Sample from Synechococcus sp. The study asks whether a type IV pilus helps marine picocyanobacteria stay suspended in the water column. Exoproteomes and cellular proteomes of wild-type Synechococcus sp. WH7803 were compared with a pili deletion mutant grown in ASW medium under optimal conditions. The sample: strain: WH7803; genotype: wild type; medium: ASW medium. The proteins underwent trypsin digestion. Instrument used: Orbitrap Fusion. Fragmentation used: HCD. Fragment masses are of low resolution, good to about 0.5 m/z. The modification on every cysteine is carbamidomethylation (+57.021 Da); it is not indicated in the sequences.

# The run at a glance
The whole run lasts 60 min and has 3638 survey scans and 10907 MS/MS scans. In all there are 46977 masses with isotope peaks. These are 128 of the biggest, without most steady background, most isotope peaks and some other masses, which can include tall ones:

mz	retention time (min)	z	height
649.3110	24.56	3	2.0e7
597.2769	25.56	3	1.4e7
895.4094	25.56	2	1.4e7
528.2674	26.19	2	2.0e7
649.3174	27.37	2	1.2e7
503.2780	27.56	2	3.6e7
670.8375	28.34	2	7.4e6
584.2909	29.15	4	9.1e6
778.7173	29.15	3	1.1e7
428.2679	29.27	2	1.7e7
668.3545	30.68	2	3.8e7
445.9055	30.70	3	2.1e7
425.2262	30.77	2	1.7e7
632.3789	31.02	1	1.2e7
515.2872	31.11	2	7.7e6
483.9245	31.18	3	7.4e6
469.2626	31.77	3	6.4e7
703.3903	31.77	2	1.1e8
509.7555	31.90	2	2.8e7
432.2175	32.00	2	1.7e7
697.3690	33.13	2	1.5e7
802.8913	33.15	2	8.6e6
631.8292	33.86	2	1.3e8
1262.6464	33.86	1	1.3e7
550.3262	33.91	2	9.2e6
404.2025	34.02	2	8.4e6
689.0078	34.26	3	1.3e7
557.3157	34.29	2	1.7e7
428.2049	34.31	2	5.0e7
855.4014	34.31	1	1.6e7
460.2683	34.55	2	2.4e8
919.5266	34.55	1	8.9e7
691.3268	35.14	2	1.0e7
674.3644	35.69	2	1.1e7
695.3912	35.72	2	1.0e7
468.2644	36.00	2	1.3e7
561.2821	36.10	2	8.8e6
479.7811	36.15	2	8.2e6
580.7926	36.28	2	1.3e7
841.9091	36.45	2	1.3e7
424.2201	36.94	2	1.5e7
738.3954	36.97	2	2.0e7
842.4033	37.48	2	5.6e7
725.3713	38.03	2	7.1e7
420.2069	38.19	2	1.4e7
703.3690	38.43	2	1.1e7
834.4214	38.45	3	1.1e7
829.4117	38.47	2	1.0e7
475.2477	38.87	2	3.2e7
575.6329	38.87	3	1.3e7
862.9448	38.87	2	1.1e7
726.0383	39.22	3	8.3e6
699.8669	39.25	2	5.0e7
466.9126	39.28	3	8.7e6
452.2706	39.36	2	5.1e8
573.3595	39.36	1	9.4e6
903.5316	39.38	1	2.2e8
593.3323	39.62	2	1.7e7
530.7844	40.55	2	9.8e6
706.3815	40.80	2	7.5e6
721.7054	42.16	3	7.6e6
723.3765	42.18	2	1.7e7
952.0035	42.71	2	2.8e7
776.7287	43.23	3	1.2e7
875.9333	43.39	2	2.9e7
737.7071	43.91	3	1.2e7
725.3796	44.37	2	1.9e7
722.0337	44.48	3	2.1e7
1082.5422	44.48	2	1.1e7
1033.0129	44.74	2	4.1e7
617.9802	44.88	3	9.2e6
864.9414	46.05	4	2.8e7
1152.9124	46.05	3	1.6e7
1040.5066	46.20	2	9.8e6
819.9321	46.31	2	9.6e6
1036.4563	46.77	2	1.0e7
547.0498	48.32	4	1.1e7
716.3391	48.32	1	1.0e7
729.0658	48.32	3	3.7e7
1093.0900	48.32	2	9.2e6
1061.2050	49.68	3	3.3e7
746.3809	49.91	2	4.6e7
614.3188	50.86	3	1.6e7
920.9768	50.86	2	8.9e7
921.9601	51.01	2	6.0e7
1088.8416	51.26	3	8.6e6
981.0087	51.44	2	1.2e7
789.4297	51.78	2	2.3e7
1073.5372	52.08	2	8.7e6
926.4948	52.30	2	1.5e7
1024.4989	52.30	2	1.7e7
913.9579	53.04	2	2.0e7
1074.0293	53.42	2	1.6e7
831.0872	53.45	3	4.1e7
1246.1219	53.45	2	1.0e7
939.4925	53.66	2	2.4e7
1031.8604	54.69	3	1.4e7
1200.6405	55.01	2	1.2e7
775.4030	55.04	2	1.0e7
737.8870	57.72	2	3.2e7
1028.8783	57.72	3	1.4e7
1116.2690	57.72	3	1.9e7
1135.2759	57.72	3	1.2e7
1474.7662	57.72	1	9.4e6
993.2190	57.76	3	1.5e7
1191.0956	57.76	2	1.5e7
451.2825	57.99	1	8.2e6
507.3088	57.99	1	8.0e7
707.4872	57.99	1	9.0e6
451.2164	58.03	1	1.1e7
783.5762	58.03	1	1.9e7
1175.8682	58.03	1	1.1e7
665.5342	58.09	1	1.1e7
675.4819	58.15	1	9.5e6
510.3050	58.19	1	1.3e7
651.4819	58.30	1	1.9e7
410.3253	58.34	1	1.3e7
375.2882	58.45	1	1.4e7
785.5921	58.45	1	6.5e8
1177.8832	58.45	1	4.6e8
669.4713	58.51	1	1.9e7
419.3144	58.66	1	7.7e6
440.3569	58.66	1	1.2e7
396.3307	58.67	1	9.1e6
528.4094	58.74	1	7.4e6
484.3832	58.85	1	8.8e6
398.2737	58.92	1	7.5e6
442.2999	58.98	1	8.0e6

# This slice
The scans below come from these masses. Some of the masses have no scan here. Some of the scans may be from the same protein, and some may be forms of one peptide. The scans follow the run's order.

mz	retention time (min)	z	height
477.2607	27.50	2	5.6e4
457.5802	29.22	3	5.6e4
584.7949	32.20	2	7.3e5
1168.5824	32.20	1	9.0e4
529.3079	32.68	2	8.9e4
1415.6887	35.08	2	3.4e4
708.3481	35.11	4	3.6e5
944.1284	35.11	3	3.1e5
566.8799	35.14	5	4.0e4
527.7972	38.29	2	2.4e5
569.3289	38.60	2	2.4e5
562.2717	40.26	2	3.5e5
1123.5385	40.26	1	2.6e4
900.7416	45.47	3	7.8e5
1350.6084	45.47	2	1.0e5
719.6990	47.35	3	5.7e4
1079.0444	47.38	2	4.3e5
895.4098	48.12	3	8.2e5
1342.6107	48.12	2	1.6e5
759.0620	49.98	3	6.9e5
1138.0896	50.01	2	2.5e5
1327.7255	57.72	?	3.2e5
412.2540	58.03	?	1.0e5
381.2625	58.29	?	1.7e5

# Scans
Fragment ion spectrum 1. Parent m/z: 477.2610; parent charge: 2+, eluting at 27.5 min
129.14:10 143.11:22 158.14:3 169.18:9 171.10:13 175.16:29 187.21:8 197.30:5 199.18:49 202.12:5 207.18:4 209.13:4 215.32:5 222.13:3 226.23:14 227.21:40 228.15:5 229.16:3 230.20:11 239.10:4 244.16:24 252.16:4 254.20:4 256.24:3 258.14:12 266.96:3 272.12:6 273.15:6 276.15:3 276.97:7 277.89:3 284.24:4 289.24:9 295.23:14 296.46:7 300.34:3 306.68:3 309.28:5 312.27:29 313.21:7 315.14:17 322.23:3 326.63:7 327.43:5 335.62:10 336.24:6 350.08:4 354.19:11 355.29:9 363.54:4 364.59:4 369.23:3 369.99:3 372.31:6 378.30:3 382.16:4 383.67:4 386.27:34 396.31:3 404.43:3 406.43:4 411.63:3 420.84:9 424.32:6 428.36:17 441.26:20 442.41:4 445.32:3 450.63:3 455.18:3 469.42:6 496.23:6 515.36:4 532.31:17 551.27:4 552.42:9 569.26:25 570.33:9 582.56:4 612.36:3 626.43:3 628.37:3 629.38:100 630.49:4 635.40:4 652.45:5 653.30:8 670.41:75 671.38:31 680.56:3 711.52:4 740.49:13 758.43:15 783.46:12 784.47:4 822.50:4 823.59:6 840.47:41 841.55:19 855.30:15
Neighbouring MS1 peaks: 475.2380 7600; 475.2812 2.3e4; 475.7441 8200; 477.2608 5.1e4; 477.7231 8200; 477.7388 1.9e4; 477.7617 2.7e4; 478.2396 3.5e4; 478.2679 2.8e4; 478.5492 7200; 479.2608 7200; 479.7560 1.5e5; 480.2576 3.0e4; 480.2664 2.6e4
Labelled peaks: y1 at 175.16 | y2 at 312.27 | y3 at 441.26 | y4 at 569.26 | y5 at 670.41 | y5++ at 335.62 | y6 at 783.46 | y7 at 840.47 | y7++ at 420.84 | b2 at 171.10 | b3 at 284.24 | y1-NH3 at 158.14 | y2-NH3 at 295.23 | y4-H2O at 551.27 | y5-H2O at 652.45 | y5-NH3 at 653.30 | y7-H2O at 822.50 | a2 at 143.11 | a3 at 256.24 | y3 iso1 at 442.41 | y4 iso1 at 570.33 | y5 iso1 at 671.38 | y6 iso1 at 784.47 | y7 iso1 at 841.55
Rank 1: LGITQEHR (prob. 99%)

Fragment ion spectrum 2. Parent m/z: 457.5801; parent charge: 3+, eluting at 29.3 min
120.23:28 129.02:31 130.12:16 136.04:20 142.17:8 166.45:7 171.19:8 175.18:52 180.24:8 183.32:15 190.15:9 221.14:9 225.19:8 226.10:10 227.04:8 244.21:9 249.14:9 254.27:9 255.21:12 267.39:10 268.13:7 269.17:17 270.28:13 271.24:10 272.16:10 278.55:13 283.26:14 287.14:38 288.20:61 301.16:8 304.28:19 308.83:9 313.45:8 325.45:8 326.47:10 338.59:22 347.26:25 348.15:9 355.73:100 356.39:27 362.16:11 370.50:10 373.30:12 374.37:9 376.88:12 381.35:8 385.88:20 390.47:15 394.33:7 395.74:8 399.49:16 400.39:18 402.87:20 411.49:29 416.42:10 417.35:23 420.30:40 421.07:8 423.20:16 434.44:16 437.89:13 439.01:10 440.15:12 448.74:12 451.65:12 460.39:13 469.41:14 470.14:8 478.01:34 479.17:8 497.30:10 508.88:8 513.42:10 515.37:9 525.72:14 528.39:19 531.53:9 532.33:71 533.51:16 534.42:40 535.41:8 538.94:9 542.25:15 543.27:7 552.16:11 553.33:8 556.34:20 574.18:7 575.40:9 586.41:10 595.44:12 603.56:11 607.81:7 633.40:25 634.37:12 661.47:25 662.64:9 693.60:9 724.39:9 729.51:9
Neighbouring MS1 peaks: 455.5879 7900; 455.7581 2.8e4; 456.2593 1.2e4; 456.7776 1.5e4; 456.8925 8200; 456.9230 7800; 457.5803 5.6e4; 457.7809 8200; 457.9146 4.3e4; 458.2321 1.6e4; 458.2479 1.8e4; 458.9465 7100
Labelled peaks: y1 at 175.18 | y2 at 288.20 | y5++ at 355.73 | y6++ at 420.30 | y8++ at 534.42 | b2 at 304.28 | b4 at 532.33 | b5 at 661.47 | b4-NH3 at 515.37 | y4++ or b2-NH3 at 287.14 | y3 or b3 at 417.35 | y7++ or b7++ at 478.01 | b4 iso1 at 533.51 | b5 iso1 at 662.64
Rank 1: FRIDEHREIR (prob. 99%)

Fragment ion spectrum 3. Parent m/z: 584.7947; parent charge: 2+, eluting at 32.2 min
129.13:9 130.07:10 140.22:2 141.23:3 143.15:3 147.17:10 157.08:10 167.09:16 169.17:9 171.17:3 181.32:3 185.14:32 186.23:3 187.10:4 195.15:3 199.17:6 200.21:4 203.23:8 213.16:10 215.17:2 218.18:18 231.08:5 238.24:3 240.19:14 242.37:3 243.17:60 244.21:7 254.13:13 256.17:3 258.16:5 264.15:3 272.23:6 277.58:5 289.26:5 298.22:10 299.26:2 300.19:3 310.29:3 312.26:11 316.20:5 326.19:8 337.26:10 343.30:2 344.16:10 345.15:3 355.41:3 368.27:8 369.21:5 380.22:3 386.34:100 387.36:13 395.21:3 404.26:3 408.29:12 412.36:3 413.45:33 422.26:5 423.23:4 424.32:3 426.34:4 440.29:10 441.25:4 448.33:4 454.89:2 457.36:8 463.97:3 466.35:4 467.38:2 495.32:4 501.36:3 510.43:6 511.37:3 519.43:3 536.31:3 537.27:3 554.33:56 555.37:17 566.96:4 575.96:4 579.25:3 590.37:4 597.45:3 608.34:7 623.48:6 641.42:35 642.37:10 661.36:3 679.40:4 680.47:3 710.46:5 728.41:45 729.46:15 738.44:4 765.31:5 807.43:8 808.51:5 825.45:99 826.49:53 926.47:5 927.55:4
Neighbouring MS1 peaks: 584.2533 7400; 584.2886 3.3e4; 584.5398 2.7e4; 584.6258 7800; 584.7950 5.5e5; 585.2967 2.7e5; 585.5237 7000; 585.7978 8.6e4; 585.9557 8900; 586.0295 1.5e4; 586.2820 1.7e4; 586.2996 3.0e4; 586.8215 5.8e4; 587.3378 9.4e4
Labelled peaks: y1 at 147.17 | y2 at 218.18 | y3 at 289.26 | y4 at 386.34 | y5 at 457.36 | y6 at 554.33 | y7 at 641.42 | y8 at 728.41 | y9 at 825.45 | y9++ at 413.45 | y10 at 926.47 | b2 at 243.17 | b3 at 344.16 | y1-H2O at 129.13 | y1-NH3 at 130.07 | y3-NH3 at 272.23 | y4-H2O at 368.27 | y5-NH3 at 440.29 | y7-H2O++ at 312.26 | y8-H2O at 710.46 | y9-H2O at 807.43 | b3-H2O at 326.19 | a2 at 215.17 | a3 at 316.20 | y4 iso1 at 387.36 | y6 iso1 at 555.37 | y7 iso1 at 642.37 | y8 iso1 at 729.46 | y9 iso1 at 826.49
Rank 1: (ac)-AETPSSPAPAAK (prob. 99%)

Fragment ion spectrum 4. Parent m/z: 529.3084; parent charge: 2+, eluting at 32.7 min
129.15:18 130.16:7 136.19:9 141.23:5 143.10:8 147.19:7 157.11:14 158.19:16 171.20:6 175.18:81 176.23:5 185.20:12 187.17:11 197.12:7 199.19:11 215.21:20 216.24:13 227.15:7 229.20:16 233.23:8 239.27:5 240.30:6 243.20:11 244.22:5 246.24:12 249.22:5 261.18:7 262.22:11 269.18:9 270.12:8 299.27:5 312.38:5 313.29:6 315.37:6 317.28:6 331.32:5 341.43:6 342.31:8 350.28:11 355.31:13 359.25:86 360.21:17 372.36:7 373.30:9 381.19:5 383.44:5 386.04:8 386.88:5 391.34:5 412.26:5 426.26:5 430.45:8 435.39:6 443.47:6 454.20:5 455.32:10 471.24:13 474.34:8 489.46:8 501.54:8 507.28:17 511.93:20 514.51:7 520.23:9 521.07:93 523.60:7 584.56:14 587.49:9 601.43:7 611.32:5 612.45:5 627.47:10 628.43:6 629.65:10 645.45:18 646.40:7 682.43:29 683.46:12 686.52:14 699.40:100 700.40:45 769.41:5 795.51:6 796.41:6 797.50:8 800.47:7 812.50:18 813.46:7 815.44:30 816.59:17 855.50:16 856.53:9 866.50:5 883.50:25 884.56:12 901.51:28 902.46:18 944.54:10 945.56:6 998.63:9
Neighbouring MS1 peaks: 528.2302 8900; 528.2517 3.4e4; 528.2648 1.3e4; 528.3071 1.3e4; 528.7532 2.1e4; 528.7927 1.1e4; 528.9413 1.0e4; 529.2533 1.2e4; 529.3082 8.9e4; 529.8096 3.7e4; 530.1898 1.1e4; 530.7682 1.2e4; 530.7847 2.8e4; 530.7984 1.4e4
Labelled peaks: y1 at 175.18 | y2 at 246.24 | y3 at 359.25 | y4 at 474.34 | y5 at 587.49 | y6 at 686.52 | y8 at 901.51 | b3 at 372.36 | b4 at 471.24 | b6 at 699.40 | b7 at 812.50 | b8 at 883.50 | y1-H2O at 157.11 | y7-NH3 at 797.50 | b2-NH3 at 227.15 | b4-NH3 at 454.20 | b6-NH3 at 682.43 | b7-NH3 at 795.51 | b8-NH3 at 866.50 | a1 at 129.15 | a8 at 855.50 | precursor-H2O++ at 520.23 | y3 iso1 at 360.21 | b6-NH3 iso1 at 683.46 | b6 iso1 at 700.40 | b7 iso1 at 813.46 | b8 iso1 at 884.56 | y8 iso1 at 902.46
Rank 1: RSQVLDLAR (prob. 99%)

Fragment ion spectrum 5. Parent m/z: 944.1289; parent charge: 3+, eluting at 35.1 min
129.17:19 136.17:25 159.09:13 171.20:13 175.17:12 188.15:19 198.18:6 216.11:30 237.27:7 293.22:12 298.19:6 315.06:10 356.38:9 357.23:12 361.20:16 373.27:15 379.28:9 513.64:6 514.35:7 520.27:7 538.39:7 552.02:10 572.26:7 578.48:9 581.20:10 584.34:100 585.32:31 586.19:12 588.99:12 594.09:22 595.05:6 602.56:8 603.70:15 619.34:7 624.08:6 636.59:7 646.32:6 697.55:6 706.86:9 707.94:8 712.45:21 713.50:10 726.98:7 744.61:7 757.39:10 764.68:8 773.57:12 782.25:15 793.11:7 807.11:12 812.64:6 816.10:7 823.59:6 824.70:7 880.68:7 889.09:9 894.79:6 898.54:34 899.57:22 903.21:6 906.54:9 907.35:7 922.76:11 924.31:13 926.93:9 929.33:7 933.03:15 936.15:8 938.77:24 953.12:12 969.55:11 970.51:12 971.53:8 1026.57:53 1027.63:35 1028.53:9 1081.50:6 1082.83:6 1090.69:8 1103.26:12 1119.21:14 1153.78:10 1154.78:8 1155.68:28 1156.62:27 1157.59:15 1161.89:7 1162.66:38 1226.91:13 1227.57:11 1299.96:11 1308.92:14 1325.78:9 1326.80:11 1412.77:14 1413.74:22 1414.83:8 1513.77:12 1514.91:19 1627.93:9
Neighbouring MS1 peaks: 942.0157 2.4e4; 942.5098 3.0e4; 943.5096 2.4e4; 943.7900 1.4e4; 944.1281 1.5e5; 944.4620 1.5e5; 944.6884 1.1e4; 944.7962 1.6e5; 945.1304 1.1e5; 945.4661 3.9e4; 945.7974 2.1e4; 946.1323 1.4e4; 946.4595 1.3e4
Labelled peaks: y1 at 175.17 | y3 at 373.27 | y5 at 584.34 | y6 at 712.45 | y7 at 898.54 | y8 at 969.55 | y9 at 1026.57 | y10 at 1155.68 | y10++ at 578.48 | y12 at 1325.78 | y13 at 1412.77 | y13++ at 706.86 | y14 at 1513.77 | y14++ at 757.39 | y17++ at 933.03 | y23++ at 1226.91 | b2 at 216.11 | b3 at 379.28 | b5++ at 298.19 | b17++ at 903.21 | b2-H2O at 198.18 | b3-H2O at 361.20 | a2 at 188.15 | b17+++ or b11++ at 602.56 | b22+++ or b15++ at 782.25 | imm(Y) at 136.17 | imm(W) at 159.09 | y5 iso1 at 585.32 | y6 iso1 at 713.50 | y7 iso1 at 899.57 | y9 iso1 at 1027.63
Rank 1: NTYESGKGEHTITSGIEGAWKPNPTR (prob. 99%)

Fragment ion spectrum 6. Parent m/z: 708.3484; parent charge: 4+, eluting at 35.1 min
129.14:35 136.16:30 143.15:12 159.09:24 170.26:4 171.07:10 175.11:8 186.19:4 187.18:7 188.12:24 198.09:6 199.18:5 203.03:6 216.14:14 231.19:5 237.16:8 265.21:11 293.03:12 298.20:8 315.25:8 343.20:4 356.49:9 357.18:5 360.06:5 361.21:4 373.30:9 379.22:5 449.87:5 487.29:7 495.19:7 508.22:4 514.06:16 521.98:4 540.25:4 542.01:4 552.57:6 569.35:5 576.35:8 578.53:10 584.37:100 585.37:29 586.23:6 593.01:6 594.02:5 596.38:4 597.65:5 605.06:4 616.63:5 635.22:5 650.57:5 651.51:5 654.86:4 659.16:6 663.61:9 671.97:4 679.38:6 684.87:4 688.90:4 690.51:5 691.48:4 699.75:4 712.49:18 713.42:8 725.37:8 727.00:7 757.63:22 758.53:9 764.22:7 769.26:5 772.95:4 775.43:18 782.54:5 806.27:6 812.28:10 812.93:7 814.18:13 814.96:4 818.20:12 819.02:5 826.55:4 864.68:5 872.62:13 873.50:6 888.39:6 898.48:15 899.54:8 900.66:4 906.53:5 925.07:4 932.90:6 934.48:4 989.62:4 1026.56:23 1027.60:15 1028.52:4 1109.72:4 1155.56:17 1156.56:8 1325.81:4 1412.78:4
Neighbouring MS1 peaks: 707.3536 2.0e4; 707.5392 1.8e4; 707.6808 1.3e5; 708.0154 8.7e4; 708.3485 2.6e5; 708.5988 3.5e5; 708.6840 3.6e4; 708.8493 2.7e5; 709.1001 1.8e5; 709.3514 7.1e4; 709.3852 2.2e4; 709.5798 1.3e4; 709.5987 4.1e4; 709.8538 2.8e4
The same neutral mass as scan 5, at another charge and at about the same time. Shared peaks include scan 5's y6, y7, y9, y10, y10++, y12, y13 and y14++.
Labelled peaks: y1 at 175.11 | y3 at 373.30 | y3++ at 187.18 | y4 at 487.29 | y5 at 584.37 | y5++ at 293.03 | y6 at 712.49 | y7 at 898.48 | y9 at 1026.56 | y9++ at 514.06 | y10 at 1155.56 | y10++ at 578.53 | y12 at 1325.81 | y12++ at 663.61 | y13 at 1412.78 | y14++ at 757.63 | y15++ at 814.18 | y22+++ at 775.43 | y23+++ at 818.20 | y24+++ at 872.62 | b2 at 216.14 | b3 at 379.22 | b4 at 508.22 | b2-H2O at 198.09 | b6-NH3 at 635.22 | a2 at 188.12 | imm(Y) at 136.16 | imm(W) at 159.09 | y5 iso1 at 585.37 | y6 iso1 at 713.42 | y7 iso1 at 899.54 | y9 iso1 at 1027.60 | y10 iso1 at 1156.56
Rank 1: NTYESGKGEHTITSGIEGAWKPNPTR (prob. 99%)

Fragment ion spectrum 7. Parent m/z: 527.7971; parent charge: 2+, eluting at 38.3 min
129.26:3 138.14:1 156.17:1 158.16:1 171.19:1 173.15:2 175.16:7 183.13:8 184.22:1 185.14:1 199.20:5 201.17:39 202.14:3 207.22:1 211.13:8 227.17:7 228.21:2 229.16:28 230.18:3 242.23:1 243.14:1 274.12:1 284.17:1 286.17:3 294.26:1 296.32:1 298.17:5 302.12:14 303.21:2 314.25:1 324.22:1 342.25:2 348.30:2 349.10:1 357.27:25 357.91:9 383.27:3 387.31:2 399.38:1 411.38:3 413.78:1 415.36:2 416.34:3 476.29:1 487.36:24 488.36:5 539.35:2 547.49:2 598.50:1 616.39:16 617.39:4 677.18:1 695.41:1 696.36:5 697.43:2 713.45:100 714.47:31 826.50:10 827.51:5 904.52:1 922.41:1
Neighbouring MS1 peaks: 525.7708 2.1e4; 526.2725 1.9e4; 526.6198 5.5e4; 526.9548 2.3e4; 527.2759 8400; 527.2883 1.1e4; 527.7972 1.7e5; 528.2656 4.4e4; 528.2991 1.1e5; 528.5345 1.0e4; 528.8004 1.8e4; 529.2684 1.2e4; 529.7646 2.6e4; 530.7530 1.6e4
Labelled peaks: y1 at 175.16 | y3 at 416.34 | y4 at 487.36 | y5 at 616.39 | y6 at 713.45 | y6++ at 357.27 | y7 at 826.50 | b2 at 229.16 | y2-NH3 at 286.17 | y6-NH3 at 696.36 | b2-H2O at 211.13 | a2 at 201.17 | a4 at 411.38 | y4 iso1 at 488.36 | y5 iso1 at 617.39 | y6-NH3 iso1 at 697.43 | y6 iso1 at 714.47 | y7 iso1 at 827.51
Rank 1: EVIPEALQR (prob. 99%)

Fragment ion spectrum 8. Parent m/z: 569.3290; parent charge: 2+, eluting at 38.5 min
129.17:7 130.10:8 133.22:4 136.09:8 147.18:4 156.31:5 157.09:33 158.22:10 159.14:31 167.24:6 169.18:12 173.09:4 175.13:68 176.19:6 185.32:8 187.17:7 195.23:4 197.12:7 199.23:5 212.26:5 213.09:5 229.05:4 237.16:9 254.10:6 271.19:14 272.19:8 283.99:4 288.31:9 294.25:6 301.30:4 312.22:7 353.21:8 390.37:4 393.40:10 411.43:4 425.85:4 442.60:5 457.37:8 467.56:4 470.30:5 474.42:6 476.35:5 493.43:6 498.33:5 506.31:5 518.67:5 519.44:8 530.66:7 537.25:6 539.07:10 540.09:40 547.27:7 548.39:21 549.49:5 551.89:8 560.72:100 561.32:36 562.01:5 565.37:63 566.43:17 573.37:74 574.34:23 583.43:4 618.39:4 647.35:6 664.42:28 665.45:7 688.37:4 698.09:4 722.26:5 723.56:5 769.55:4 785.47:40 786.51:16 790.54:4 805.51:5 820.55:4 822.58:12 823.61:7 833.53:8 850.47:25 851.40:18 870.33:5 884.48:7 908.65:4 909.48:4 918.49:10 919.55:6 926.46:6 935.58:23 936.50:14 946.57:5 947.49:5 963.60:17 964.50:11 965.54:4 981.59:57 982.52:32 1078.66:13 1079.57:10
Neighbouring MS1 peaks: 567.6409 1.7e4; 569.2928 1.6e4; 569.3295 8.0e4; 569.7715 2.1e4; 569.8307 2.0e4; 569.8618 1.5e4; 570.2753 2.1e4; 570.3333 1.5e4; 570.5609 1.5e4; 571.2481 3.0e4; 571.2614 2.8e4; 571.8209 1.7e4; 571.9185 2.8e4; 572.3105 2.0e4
Labelled peaks: y1 at 175.13 | y2 at 288.31 | y3 at 474.42 | y4 at 573.37 | y5 at 688.37 | y6 at 785.47 | y6++ at 393.40 | y7 at 884.48 | y8 at 981.59 | b2 at 254.10 | b3 at 353.21 | b5 at 565.37 | b6 at 664.42 | b7 at 850.47 | b8 at 963.60 | y1-H2O at 157.09 | y2-NH3 at 271.19 | y3-NH3 at 457.37 | b2-NH3 at 237.16 | b5-H2O at 547.27 | b5-NH3 at 548.39 | b6-NH3 at 647.35 | b7-NH3 at 833.53 | b8-NH3 at 946.57 | a1 at 129.17 | a8 at 935.58 | precursor-H2O++ at 560.72 | imm(W) at 159.14 | b5-NH3 iso1 at 549.49 | b5 iso1 at 566.43 | y4 iso1 at 574.34 | b6 iso1 at 665.45 | y6 iso1 at 786.51 | b7 iso1 at 851.40 | b8 iso1 at 964.50 | y8 iso1 at 982.52
Rank 1: RPVPDVWLR (prob. 99%)

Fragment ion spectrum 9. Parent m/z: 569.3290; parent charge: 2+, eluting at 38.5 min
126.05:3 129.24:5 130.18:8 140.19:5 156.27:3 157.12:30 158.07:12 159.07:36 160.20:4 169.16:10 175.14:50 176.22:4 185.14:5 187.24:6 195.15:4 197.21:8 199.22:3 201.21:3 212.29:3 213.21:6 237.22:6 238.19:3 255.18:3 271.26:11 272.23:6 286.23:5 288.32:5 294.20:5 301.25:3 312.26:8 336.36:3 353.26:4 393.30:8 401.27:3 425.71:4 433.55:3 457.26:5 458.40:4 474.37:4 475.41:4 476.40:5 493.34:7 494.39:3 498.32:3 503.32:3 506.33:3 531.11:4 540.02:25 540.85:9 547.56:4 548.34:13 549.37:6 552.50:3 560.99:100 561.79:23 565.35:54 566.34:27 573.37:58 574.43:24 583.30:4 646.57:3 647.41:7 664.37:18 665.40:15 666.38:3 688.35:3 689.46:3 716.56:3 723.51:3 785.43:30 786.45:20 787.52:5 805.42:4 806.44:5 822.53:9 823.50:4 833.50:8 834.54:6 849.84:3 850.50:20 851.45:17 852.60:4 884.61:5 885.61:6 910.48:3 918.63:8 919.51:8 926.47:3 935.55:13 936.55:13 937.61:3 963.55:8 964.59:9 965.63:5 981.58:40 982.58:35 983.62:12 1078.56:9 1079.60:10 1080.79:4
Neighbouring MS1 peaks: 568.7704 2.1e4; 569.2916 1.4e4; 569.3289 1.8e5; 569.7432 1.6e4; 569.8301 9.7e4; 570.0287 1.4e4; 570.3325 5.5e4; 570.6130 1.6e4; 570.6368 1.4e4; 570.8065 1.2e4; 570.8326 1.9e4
Same precursor as scan 8 and at about the same time. Recurring here: scan 8's y1, y2, y3, y4, y5, y6, y7 and y8.
Labelled peaks: y1 at 175.14 | y2 at 288.32 | y3 at 474.37 | y4 at 573.37 | y5 at 688.35 | y6 at 785.43 | y7 at 884.61 | y8 at 981.58 | b3 at 353.26 | b5 at 565.35 | b6 at 664.37 | b7 at 850.50 | b8 at 963.55 | y1-H2O at 157.12 | y2-NH3 at 271.26 | y3-NH3 at 457.26 | y8-NH3 at 964.59 | b2-NH3 at 237.22 | b5-NH3 at 548.34 | b6-NH3 at 647.41 | b7-NH3 at 833.50 | a7 at 822.53 | a8 at 935.55 | imm(W) at 159.07 | b5-NH3 iso1 at 549.37 | b5 iso1 at 566.34 | y4 iso1 at 574.43 | y8-NH3 iso1 at 965.63
Rank 1: RPVPDVWLR (prob. 99%)

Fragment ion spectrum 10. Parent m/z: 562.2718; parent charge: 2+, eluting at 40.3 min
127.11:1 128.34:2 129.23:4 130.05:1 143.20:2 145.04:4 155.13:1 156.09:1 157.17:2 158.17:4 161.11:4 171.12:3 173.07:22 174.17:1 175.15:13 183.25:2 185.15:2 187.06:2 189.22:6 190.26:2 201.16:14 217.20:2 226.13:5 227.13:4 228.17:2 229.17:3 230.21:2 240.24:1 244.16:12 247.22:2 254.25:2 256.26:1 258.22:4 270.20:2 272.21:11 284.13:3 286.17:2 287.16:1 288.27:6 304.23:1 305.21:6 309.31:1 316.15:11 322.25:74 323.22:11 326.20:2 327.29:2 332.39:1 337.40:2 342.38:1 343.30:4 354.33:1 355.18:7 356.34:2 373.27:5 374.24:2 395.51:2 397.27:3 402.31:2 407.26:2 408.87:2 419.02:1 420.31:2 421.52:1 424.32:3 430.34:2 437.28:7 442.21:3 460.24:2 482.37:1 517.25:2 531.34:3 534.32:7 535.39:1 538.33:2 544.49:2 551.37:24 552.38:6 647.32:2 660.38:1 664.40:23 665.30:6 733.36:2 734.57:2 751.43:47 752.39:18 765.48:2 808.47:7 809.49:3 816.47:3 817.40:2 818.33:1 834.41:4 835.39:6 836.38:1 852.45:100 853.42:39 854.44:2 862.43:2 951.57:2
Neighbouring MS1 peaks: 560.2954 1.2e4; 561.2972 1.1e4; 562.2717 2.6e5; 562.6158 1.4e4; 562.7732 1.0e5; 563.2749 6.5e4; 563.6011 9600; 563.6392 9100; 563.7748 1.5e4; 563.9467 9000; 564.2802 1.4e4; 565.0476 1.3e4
Labelled peaks: y1 at 175.15 | y2 at 322.25 | y3 at 437.28 | y4 at 551.37 | y5 at 664.40 | y6 at 751.43 | y7 at 852.45 | y8 at 951.57 | b2 at 173.07 | b3 at 272.21 | b4 at 373.27 | y1-H2O at 157.17 | y1-NH3 at 158.17 | y2-NH3 at 305.21 | y3-NH3 at 420.31 | y4-NH3 at 534.32 | y6-H2O at 733.36 | y7-H2O at 834.41 | b4-H2O at 355.18 | b5-H2O at 442.21 | a2 at 145.04 | a3 at 244.16 | b4-H2O iso1 at 356.34 | b4 iso1 at 374.24 | y4-NH3 iso1 at 535.39 | y4 iso1 at 552.38 | y5 iso1 at 665.30 | y6 iso1 at 752.39 | y7 iso1 at 853.42
Rank 1: DGVTSINDFR (prob. 99%)

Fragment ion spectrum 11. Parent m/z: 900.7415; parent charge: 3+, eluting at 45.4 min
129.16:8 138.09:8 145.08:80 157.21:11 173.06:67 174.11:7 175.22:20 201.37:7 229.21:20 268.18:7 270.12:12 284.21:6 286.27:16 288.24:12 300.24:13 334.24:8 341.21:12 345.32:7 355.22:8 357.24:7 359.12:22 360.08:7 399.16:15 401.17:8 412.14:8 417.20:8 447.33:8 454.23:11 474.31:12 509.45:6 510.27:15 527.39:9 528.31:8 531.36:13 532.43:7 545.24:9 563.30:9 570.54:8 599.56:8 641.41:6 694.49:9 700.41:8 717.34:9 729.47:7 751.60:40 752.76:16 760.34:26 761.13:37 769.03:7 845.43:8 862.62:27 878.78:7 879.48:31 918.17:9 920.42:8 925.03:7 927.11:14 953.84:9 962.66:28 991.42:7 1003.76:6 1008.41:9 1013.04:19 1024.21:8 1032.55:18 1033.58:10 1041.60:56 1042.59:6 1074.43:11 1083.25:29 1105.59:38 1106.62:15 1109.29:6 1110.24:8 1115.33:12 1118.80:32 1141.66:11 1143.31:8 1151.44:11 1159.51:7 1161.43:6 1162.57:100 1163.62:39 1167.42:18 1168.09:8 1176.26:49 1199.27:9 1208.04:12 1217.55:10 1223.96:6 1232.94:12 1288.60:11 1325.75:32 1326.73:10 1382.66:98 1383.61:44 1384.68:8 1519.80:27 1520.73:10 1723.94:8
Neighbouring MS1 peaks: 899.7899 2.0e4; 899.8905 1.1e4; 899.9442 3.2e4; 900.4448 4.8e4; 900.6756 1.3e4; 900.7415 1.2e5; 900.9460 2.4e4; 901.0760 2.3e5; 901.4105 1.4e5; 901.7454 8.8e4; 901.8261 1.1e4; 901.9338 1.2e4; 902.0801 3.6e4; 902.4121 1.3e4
Labelled peaks: y1 at 175.22 | y2 at 288.24 | y3 at 474.31 | y4 at 531.36 | y5 at 694.49 | y6 at 751.60 | y7 at 879.48 | y8 at 1008.41 | y9 at 1105.59 | y10 at 1162.57 | y11 at 1325.75 | y12 at 1382.66 | y13 at 1519.80 | y13++ at 760.34 | y15 at 1723.94 | y15++ at 862.62 | y16++ at 927.11 | y17++ at 962.66 | y18++ at 1013.04 | y19++ at 1041.60 | y20++ at 1115.33 | y22++ at 1208.04 | b2 at 173.06 | b3 at 286.27 | b4 at 401.17 | y1-H2O at 157.21 | y8-NH3 at 991.42 | y16-H2O++ at 918.17 | y19-H2O++ at 1032.55 | y21-H2O++ at 1141.66 | b3-H2O at 268.18 | b5-H2O at 454.23 | a2 at 145.08 | y6 iso1 at 752.76 | y9 iso1 at 1106.62 | y10 iso1 at 1163.62 | y11 iso1 at 1326.73 | y12 iso1 at 1383.61 | y13 iso1 at 1520.73
Rank 1: TAIDAM(ox)GTAEGFHGYGPEQGYGWLR (prob. 99%)

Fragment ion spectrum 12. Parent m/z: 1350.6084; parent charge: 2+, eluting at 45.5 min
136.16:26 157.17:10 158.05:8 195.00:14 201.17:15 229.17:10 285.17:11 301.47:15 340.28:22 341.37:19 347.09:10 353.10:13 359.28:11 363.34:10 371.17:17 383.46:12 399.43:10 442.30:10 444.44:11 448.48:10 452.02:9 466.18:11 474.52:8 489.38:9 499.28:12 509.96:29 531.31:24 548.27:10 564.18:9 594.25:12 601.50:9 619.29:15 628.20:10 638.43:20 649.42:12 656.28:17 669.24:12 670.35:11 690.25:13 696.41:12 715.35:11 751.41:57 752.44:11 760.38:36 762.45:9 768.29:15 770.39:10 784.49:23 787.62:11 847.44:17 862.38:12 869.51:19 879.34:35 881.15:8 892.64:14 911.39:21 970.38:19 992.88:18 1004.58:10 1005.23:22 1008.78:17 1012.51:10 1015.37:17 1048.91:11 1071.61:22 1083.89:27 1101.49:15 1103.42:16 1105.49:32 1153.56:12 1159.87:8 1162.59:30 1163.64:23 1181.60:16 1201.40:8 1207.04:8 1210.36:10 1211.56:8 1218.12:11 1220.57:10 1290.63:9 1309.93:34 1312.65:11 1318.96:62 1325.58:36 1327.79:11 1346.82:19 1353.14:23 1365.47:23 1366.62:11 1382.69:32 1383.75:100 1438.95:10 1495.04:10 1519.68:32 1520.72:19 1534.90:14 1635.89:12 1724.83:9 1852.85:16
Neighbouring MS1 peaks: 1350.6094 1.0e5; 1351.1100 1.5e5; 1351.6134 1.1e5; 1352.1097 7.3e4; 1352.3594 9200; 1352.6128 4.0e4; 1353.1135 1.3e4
The same neutral mass as scan 11, at another charge and at about the same time. Shared peaks include scan 11's y6, y7, y9, y10, y11, y12, y13 and y13++.
Labelled peaks: y4 at 531.31 | y6 at 751.41 | y7 at 879.34 | y9 at 1105.49 | y10 at 1162.59 | y11 at 1325.58 | y12 at 1382.69 | y13 at 1519.68 | y13++ at 760.38 | y16 at 1852.85 | b6 at 619.29 | b12 at 1181.60 | y1-H2O at 157.17 | a12 at 1153.56 | a13 at 1290.63 | y15++ or y7-NH3 at 862.38 | imm(Y) at 136.16 | y6 iso1 at 752.44 | y10 iso1 at 1163.64 | y13 iso1 at 1520.72
Rank 1: TAIDAM(ox)GTAEGFHGYGPEQGYGWLR (prob. 99%)

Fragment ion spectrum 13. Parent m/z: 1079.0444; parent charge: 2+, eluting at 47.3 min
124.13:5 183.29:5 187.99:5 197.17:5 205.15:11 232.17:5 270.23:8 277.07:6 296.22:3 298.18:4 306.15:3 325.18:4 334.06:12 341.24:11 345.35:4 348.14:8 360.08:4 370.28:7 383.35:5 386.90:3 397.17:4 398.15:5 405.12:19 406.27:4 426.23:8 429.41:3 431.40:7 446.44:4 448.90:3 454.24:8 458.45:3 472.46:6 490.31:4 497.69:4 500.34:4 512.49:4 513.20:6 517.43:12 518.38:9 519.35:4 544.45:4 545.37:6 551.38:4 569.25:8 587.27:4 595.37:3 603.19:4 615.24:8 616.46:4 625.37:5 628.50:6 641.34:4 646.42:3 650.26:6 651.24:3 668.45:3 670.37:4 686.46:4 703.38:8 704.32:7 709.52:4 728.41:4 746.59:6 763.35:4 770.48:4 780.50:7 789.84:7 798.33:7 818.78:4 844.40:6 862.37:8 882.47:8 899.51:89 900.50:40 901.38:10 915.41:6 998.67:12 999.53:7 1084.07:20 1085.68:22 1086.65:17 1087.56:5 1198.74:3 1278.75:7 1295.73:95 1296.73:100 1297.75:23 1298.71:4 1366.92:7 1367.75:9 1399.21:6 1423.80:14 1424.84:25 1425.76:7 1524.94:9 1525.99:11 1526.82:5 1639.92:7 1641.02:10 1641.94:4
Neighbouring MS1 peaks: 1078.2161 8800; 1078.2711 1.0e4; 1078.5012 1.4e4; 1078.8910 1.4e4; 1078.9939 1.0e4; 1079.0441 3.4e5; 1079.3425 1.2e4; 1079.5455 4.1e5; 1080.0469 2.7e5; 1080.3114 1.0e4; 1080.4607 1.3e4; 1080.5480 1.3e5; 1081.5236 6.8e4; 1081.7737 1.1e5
Labelled peaks: y2 at 232.17 | y3 at 345.35 | y4 at 446.44 | y5 at 517.43 | y6 at 646.42 | y7 at 703.38 | y9 at 899.51 | y10 at 998.67 | y11 at 1085.68 | y12 at 1198.74 | y13 at 1295.73 | y14 at 1366.92 | y15 at 1423.80 | y16 at 1524.94 | y17 at 1639.92 | b2 at 205.15 | b3 at 334.06 | b4 at 405.12 | b9 at 862.37 | b17 at 1641.02 | y4-NH3 at 429.41 | y6-H2O at 628.50 | y7-NH3 at 686.46 | y9-NH3 at 882.47 | y13-NH3 at 1278.75 | b6-H2O at 615.24 | b9-H2O at 844.40 | a3 at 306.15 | a5 at 490.31 | b4 iso1 at 406.27 | y9 iso1 at 900.50 | y10 iso1 at 999.53 | y11 iso1 at 1086.65 | b17 iso1 at 1641.94
Rank 1: GM(ox)EALDTGAPISVPVGEATLGR (prob. 98%)

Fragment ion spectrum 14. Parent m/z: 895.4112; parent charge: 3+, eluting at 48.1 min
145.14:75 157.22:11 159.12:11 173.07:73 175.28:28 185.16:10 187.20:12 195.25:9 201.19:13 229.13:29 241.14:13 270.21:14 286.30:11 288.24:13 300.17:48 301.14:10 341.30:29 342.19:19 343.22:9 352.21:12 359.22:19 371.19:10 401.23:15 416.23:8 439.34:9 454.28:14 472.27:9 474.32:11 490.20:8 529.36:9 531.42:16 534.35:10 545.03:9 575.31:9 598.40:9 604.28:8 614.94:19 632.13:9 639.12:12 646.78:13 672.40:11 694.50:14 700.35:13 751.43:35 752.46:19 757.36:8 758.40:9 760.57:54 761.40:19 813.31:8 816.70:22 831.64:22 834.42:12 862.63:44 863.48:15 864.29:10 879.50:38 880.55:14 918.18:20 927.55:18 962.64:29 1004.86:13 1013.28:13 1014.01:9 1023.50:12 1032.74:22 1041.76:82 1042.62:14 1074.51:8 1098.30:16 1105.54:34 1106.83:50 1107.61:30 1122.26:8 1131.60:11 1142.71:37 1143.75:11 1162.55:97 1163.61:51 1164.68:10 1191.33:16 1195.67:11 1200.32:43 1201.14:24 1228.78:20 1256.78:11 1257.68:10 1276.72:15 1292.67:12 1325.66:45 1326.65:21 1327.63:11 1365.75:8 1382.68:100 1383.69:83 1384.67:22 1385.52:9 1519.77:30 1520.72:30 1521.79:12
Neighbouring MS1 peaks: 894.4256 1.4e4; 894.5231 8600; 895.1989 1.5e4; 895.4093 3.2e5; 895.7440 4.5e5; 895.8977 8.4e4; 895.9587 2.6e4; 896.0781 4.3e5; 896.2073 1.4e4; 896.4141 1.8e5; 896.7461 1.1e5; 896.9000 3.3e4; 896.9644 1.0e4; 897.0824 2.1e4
Against scan 12, the neutral mass is about 15.99 Da lighter. The peaks in common include scan 12's y6, y7, y9, y10, y11, y12, y13 and y13++.
Labelled peaks: y1 at 175.28 | y2 at 288.24 | y3 at 474.32 | y4 at 531.42 | y5 at 694.50 | y6 at 751.43 | y7 at 879.50 | y9 at 1105.54 | y10 at 1162.55 | y11 at 1325.66 | y12 at 1382.68 | y13 at 1519.77 | y13++ at 760.57 | y15++ at 862.63 | y17++ at 962.64 | y18++ at 1013.28 | y19++ at 1041.76 | y20++ at 1106.83 | y21++ at 1142.71 | y22++ at 1200.32 | y23++ at 1256.78 | b2 at 173.07 | b3 at 286.30 | b4 at 401.23 | b5 at 472.27 | y2-H2O at 270.21 | b5-H2O at 454.28 | a2 at 145.14 | a6 or y15+++ at 575.31 | imm(W) at 159.12 | y6 iso1 at 752.46 | y7 iso1 at 880.55 | y10 iso1 at 1163.61 | y11 iso1 at 1326.65 | y12 iso1 at 1383.69 | y13 iso1 at 1520.72
Rank 1: TAIDAMGTAEGFHGYGPEQGYGWLR (prob. 99%)

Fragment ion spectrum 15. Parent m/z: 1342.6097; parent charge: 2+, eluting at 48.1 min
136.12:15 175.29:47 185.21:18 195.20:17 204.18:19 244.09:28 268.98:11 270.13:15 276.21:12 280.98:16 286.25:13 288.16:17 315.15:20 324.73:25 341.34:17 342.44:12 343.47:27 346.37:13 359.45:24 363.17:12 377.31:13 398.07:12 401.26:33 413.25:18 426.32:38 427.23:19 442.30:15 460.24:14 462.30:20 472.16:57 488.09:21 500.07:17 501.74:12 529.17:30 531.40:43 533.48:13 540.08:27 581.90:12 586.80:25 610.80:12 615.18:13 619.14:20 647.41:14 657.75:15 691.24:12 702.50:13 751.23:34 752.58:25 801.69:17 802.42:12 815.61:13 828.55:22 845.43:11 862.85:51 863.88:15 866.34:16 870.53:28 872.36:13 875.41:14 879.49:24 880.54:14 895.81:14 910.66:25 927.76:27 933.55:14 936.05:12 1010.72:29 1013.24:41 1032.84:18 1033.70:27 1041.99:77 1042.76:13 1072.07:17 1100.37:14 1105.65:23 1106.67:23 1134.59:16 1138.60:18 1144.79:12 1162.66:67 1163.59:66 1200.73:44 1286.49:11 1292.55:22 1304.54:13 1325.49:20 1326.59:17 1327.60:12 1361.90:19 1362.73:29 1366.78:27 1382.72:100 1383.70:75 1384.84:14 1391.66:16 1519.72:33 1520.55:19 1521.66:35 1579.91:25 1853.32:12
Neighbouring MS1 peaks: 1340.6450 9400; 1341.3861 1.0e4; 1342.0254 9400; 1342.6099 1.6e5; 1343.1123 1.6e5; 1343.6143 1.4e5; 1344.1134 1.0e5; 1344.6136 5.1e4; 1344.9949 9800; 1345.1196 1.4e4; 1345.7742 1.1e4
The same neutral mass as scan 14, at another charge and at about the same time. The peaks in common include that scan's y4, y7, y9, y10, y12, y13, y15++ and y18++.
Labelled peaks: y1 at 175.29 | y2 at 288.16 | y4 at 531.40 | y7 at 879.49 | y9 at 1105.65 | y10 at 1162.66 | y12 at 1382.72 | y13 at 1519.72 | y15++ at 862.85 | y18++ at 1013.24 | b3 at 286.25 | b4 at 401.26 | b5 at 472.16 | a10 at 933.55 | imm(Y) at 136.12 | y7 iso1 at 880.54 | y12 iso1 at 1383.70 | y13 iso1 at 1520.55
Rank 1: TAIDAMGTAEGFHGYGPEQGYGWLR (prob. 99%)

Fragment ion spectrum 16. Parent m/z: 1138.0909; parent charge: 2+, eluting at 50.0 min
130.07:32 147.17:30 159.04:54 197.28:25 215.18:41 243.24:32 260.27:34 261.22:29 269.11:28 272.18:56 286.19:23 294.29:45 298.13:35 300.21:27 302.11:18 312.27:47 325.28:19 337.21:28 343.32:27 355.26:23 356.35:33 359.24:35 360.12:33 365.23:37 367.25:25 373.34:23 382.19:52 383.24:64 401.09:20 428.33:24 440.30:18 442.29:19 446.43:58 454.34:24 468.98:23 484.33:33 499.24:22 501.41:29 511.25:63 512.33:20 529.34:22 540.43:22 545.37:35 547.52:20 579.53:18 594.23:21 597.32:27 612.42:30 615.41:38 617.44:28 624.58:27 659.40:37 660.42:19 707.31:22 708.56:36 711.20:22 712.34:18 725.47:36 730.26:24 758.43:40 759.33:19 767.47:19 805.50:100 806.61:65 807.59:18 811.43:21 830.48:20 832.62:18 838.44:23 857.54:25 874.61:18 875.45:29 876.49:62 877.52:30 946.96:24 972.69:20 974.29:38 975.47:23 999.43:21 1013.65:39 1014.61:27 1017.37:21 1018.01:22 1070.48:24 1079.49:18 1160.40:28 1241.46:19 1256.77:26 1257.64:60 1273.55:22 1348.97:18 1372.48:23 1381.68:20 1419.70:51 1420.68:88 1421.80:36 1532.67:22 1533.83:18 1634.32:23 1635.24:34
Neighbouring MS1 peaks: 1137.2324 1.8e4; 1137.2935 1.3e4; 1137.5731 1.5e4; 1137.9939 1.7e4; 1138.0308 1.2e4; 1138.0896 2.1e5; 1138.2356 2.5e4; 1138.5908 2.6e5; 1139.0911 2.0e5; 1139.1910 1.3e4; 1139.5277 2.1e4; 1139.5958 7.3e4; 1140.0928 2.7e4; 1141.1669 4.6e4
Labelled peaks: y1 at 147.17 | y2 at 260.27 | y3 at 446.43 | y4 at 545.37 | y5 at 708.56 | y6 at 805.50 | y7 at 876.49 | y8 at 1013.65 | y11 at 1256.77 | y12 at 1419.70 | y13 at 1532.67 | y19++ at 1017.37 | b2 at 243.24 | b4 at 401.09 | b6 at 529.34 | y3-H2O at 428.33 | b3-H2O at 312.27 | b4-H2O at 383.24 | b5-H2O at 454.34 | b6-H2O at 511.25 | b7-H2O at 624.58 | b8-H2O at 725.47 | b9-H2O at 838.44 | b14-H2O at 1381.68 | a2 at 215.18 | a3 at 302.11 | a4 at 373.34 | a6 at 501.41 | imm(W) at 159.04 | b6-H2O iso1 at 512.33 | y6 iso1 at 806.61 | y7 iso1 at 877.52 | y8 iso1 at 1014.61 | y13 iso1 at 1533.83
Rank 1: ELSAAGLTIYGGEHAPYVWIK (prob. 99%)

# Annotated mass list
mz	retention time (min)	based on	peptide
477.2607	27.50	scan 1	LGITQEHR
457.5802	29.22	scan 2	FRIDEHREIR
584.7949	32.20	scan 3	(ac)-AETPSSPAPAAK
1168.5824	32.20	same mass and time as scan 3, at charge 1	(ac)-AETPSSPAPAAK
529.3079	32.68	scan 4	RSQVLDLAR
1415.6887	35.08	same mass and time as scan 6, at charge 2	NTYESGKGEHTITSGIEGAWKPNPTR
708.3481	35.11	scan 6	NTYESGKGEHTITSGIEGAWKPNPTR
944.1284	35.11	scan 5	NTYESGKGEHTITSGIEGAWKPNPTR
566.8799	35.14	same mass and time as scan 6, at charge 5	NTYESGKGEHTITSGIEGAWKPNPTR
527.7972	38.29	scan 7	EVIPEALQR
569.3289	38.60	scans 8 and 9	RPVPDVWLR
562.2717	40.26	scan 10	DGVTSINDFR
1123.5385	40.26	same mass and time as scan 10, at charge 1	DGVTSINDFR
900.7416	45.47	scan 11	TAIDAM(ox)GTAEGFHGYGPEQGYGWLR
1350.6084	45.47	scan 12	TAIDAM(ox)GTAEGFHGYGPEQGYGWLR
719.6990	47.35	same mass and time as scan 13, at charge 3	GM(ox)EALDTGAPISVPVGEATLGR
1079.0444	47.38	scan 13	GM(ox)EALDTGAPISVPVGEATLGR
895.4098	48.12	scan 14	TAIDAMGTAEGFHGYGPEQGYGWLR
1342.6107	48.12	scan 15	TAIDAMGTAEGFHGYGPEQGYGWLR
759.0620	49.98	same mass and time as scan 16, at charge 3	ELSAAGLTIYGGEHAPYVWIK
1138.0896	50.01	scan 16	ELSAAGLTIYGGEHAPYVWIK
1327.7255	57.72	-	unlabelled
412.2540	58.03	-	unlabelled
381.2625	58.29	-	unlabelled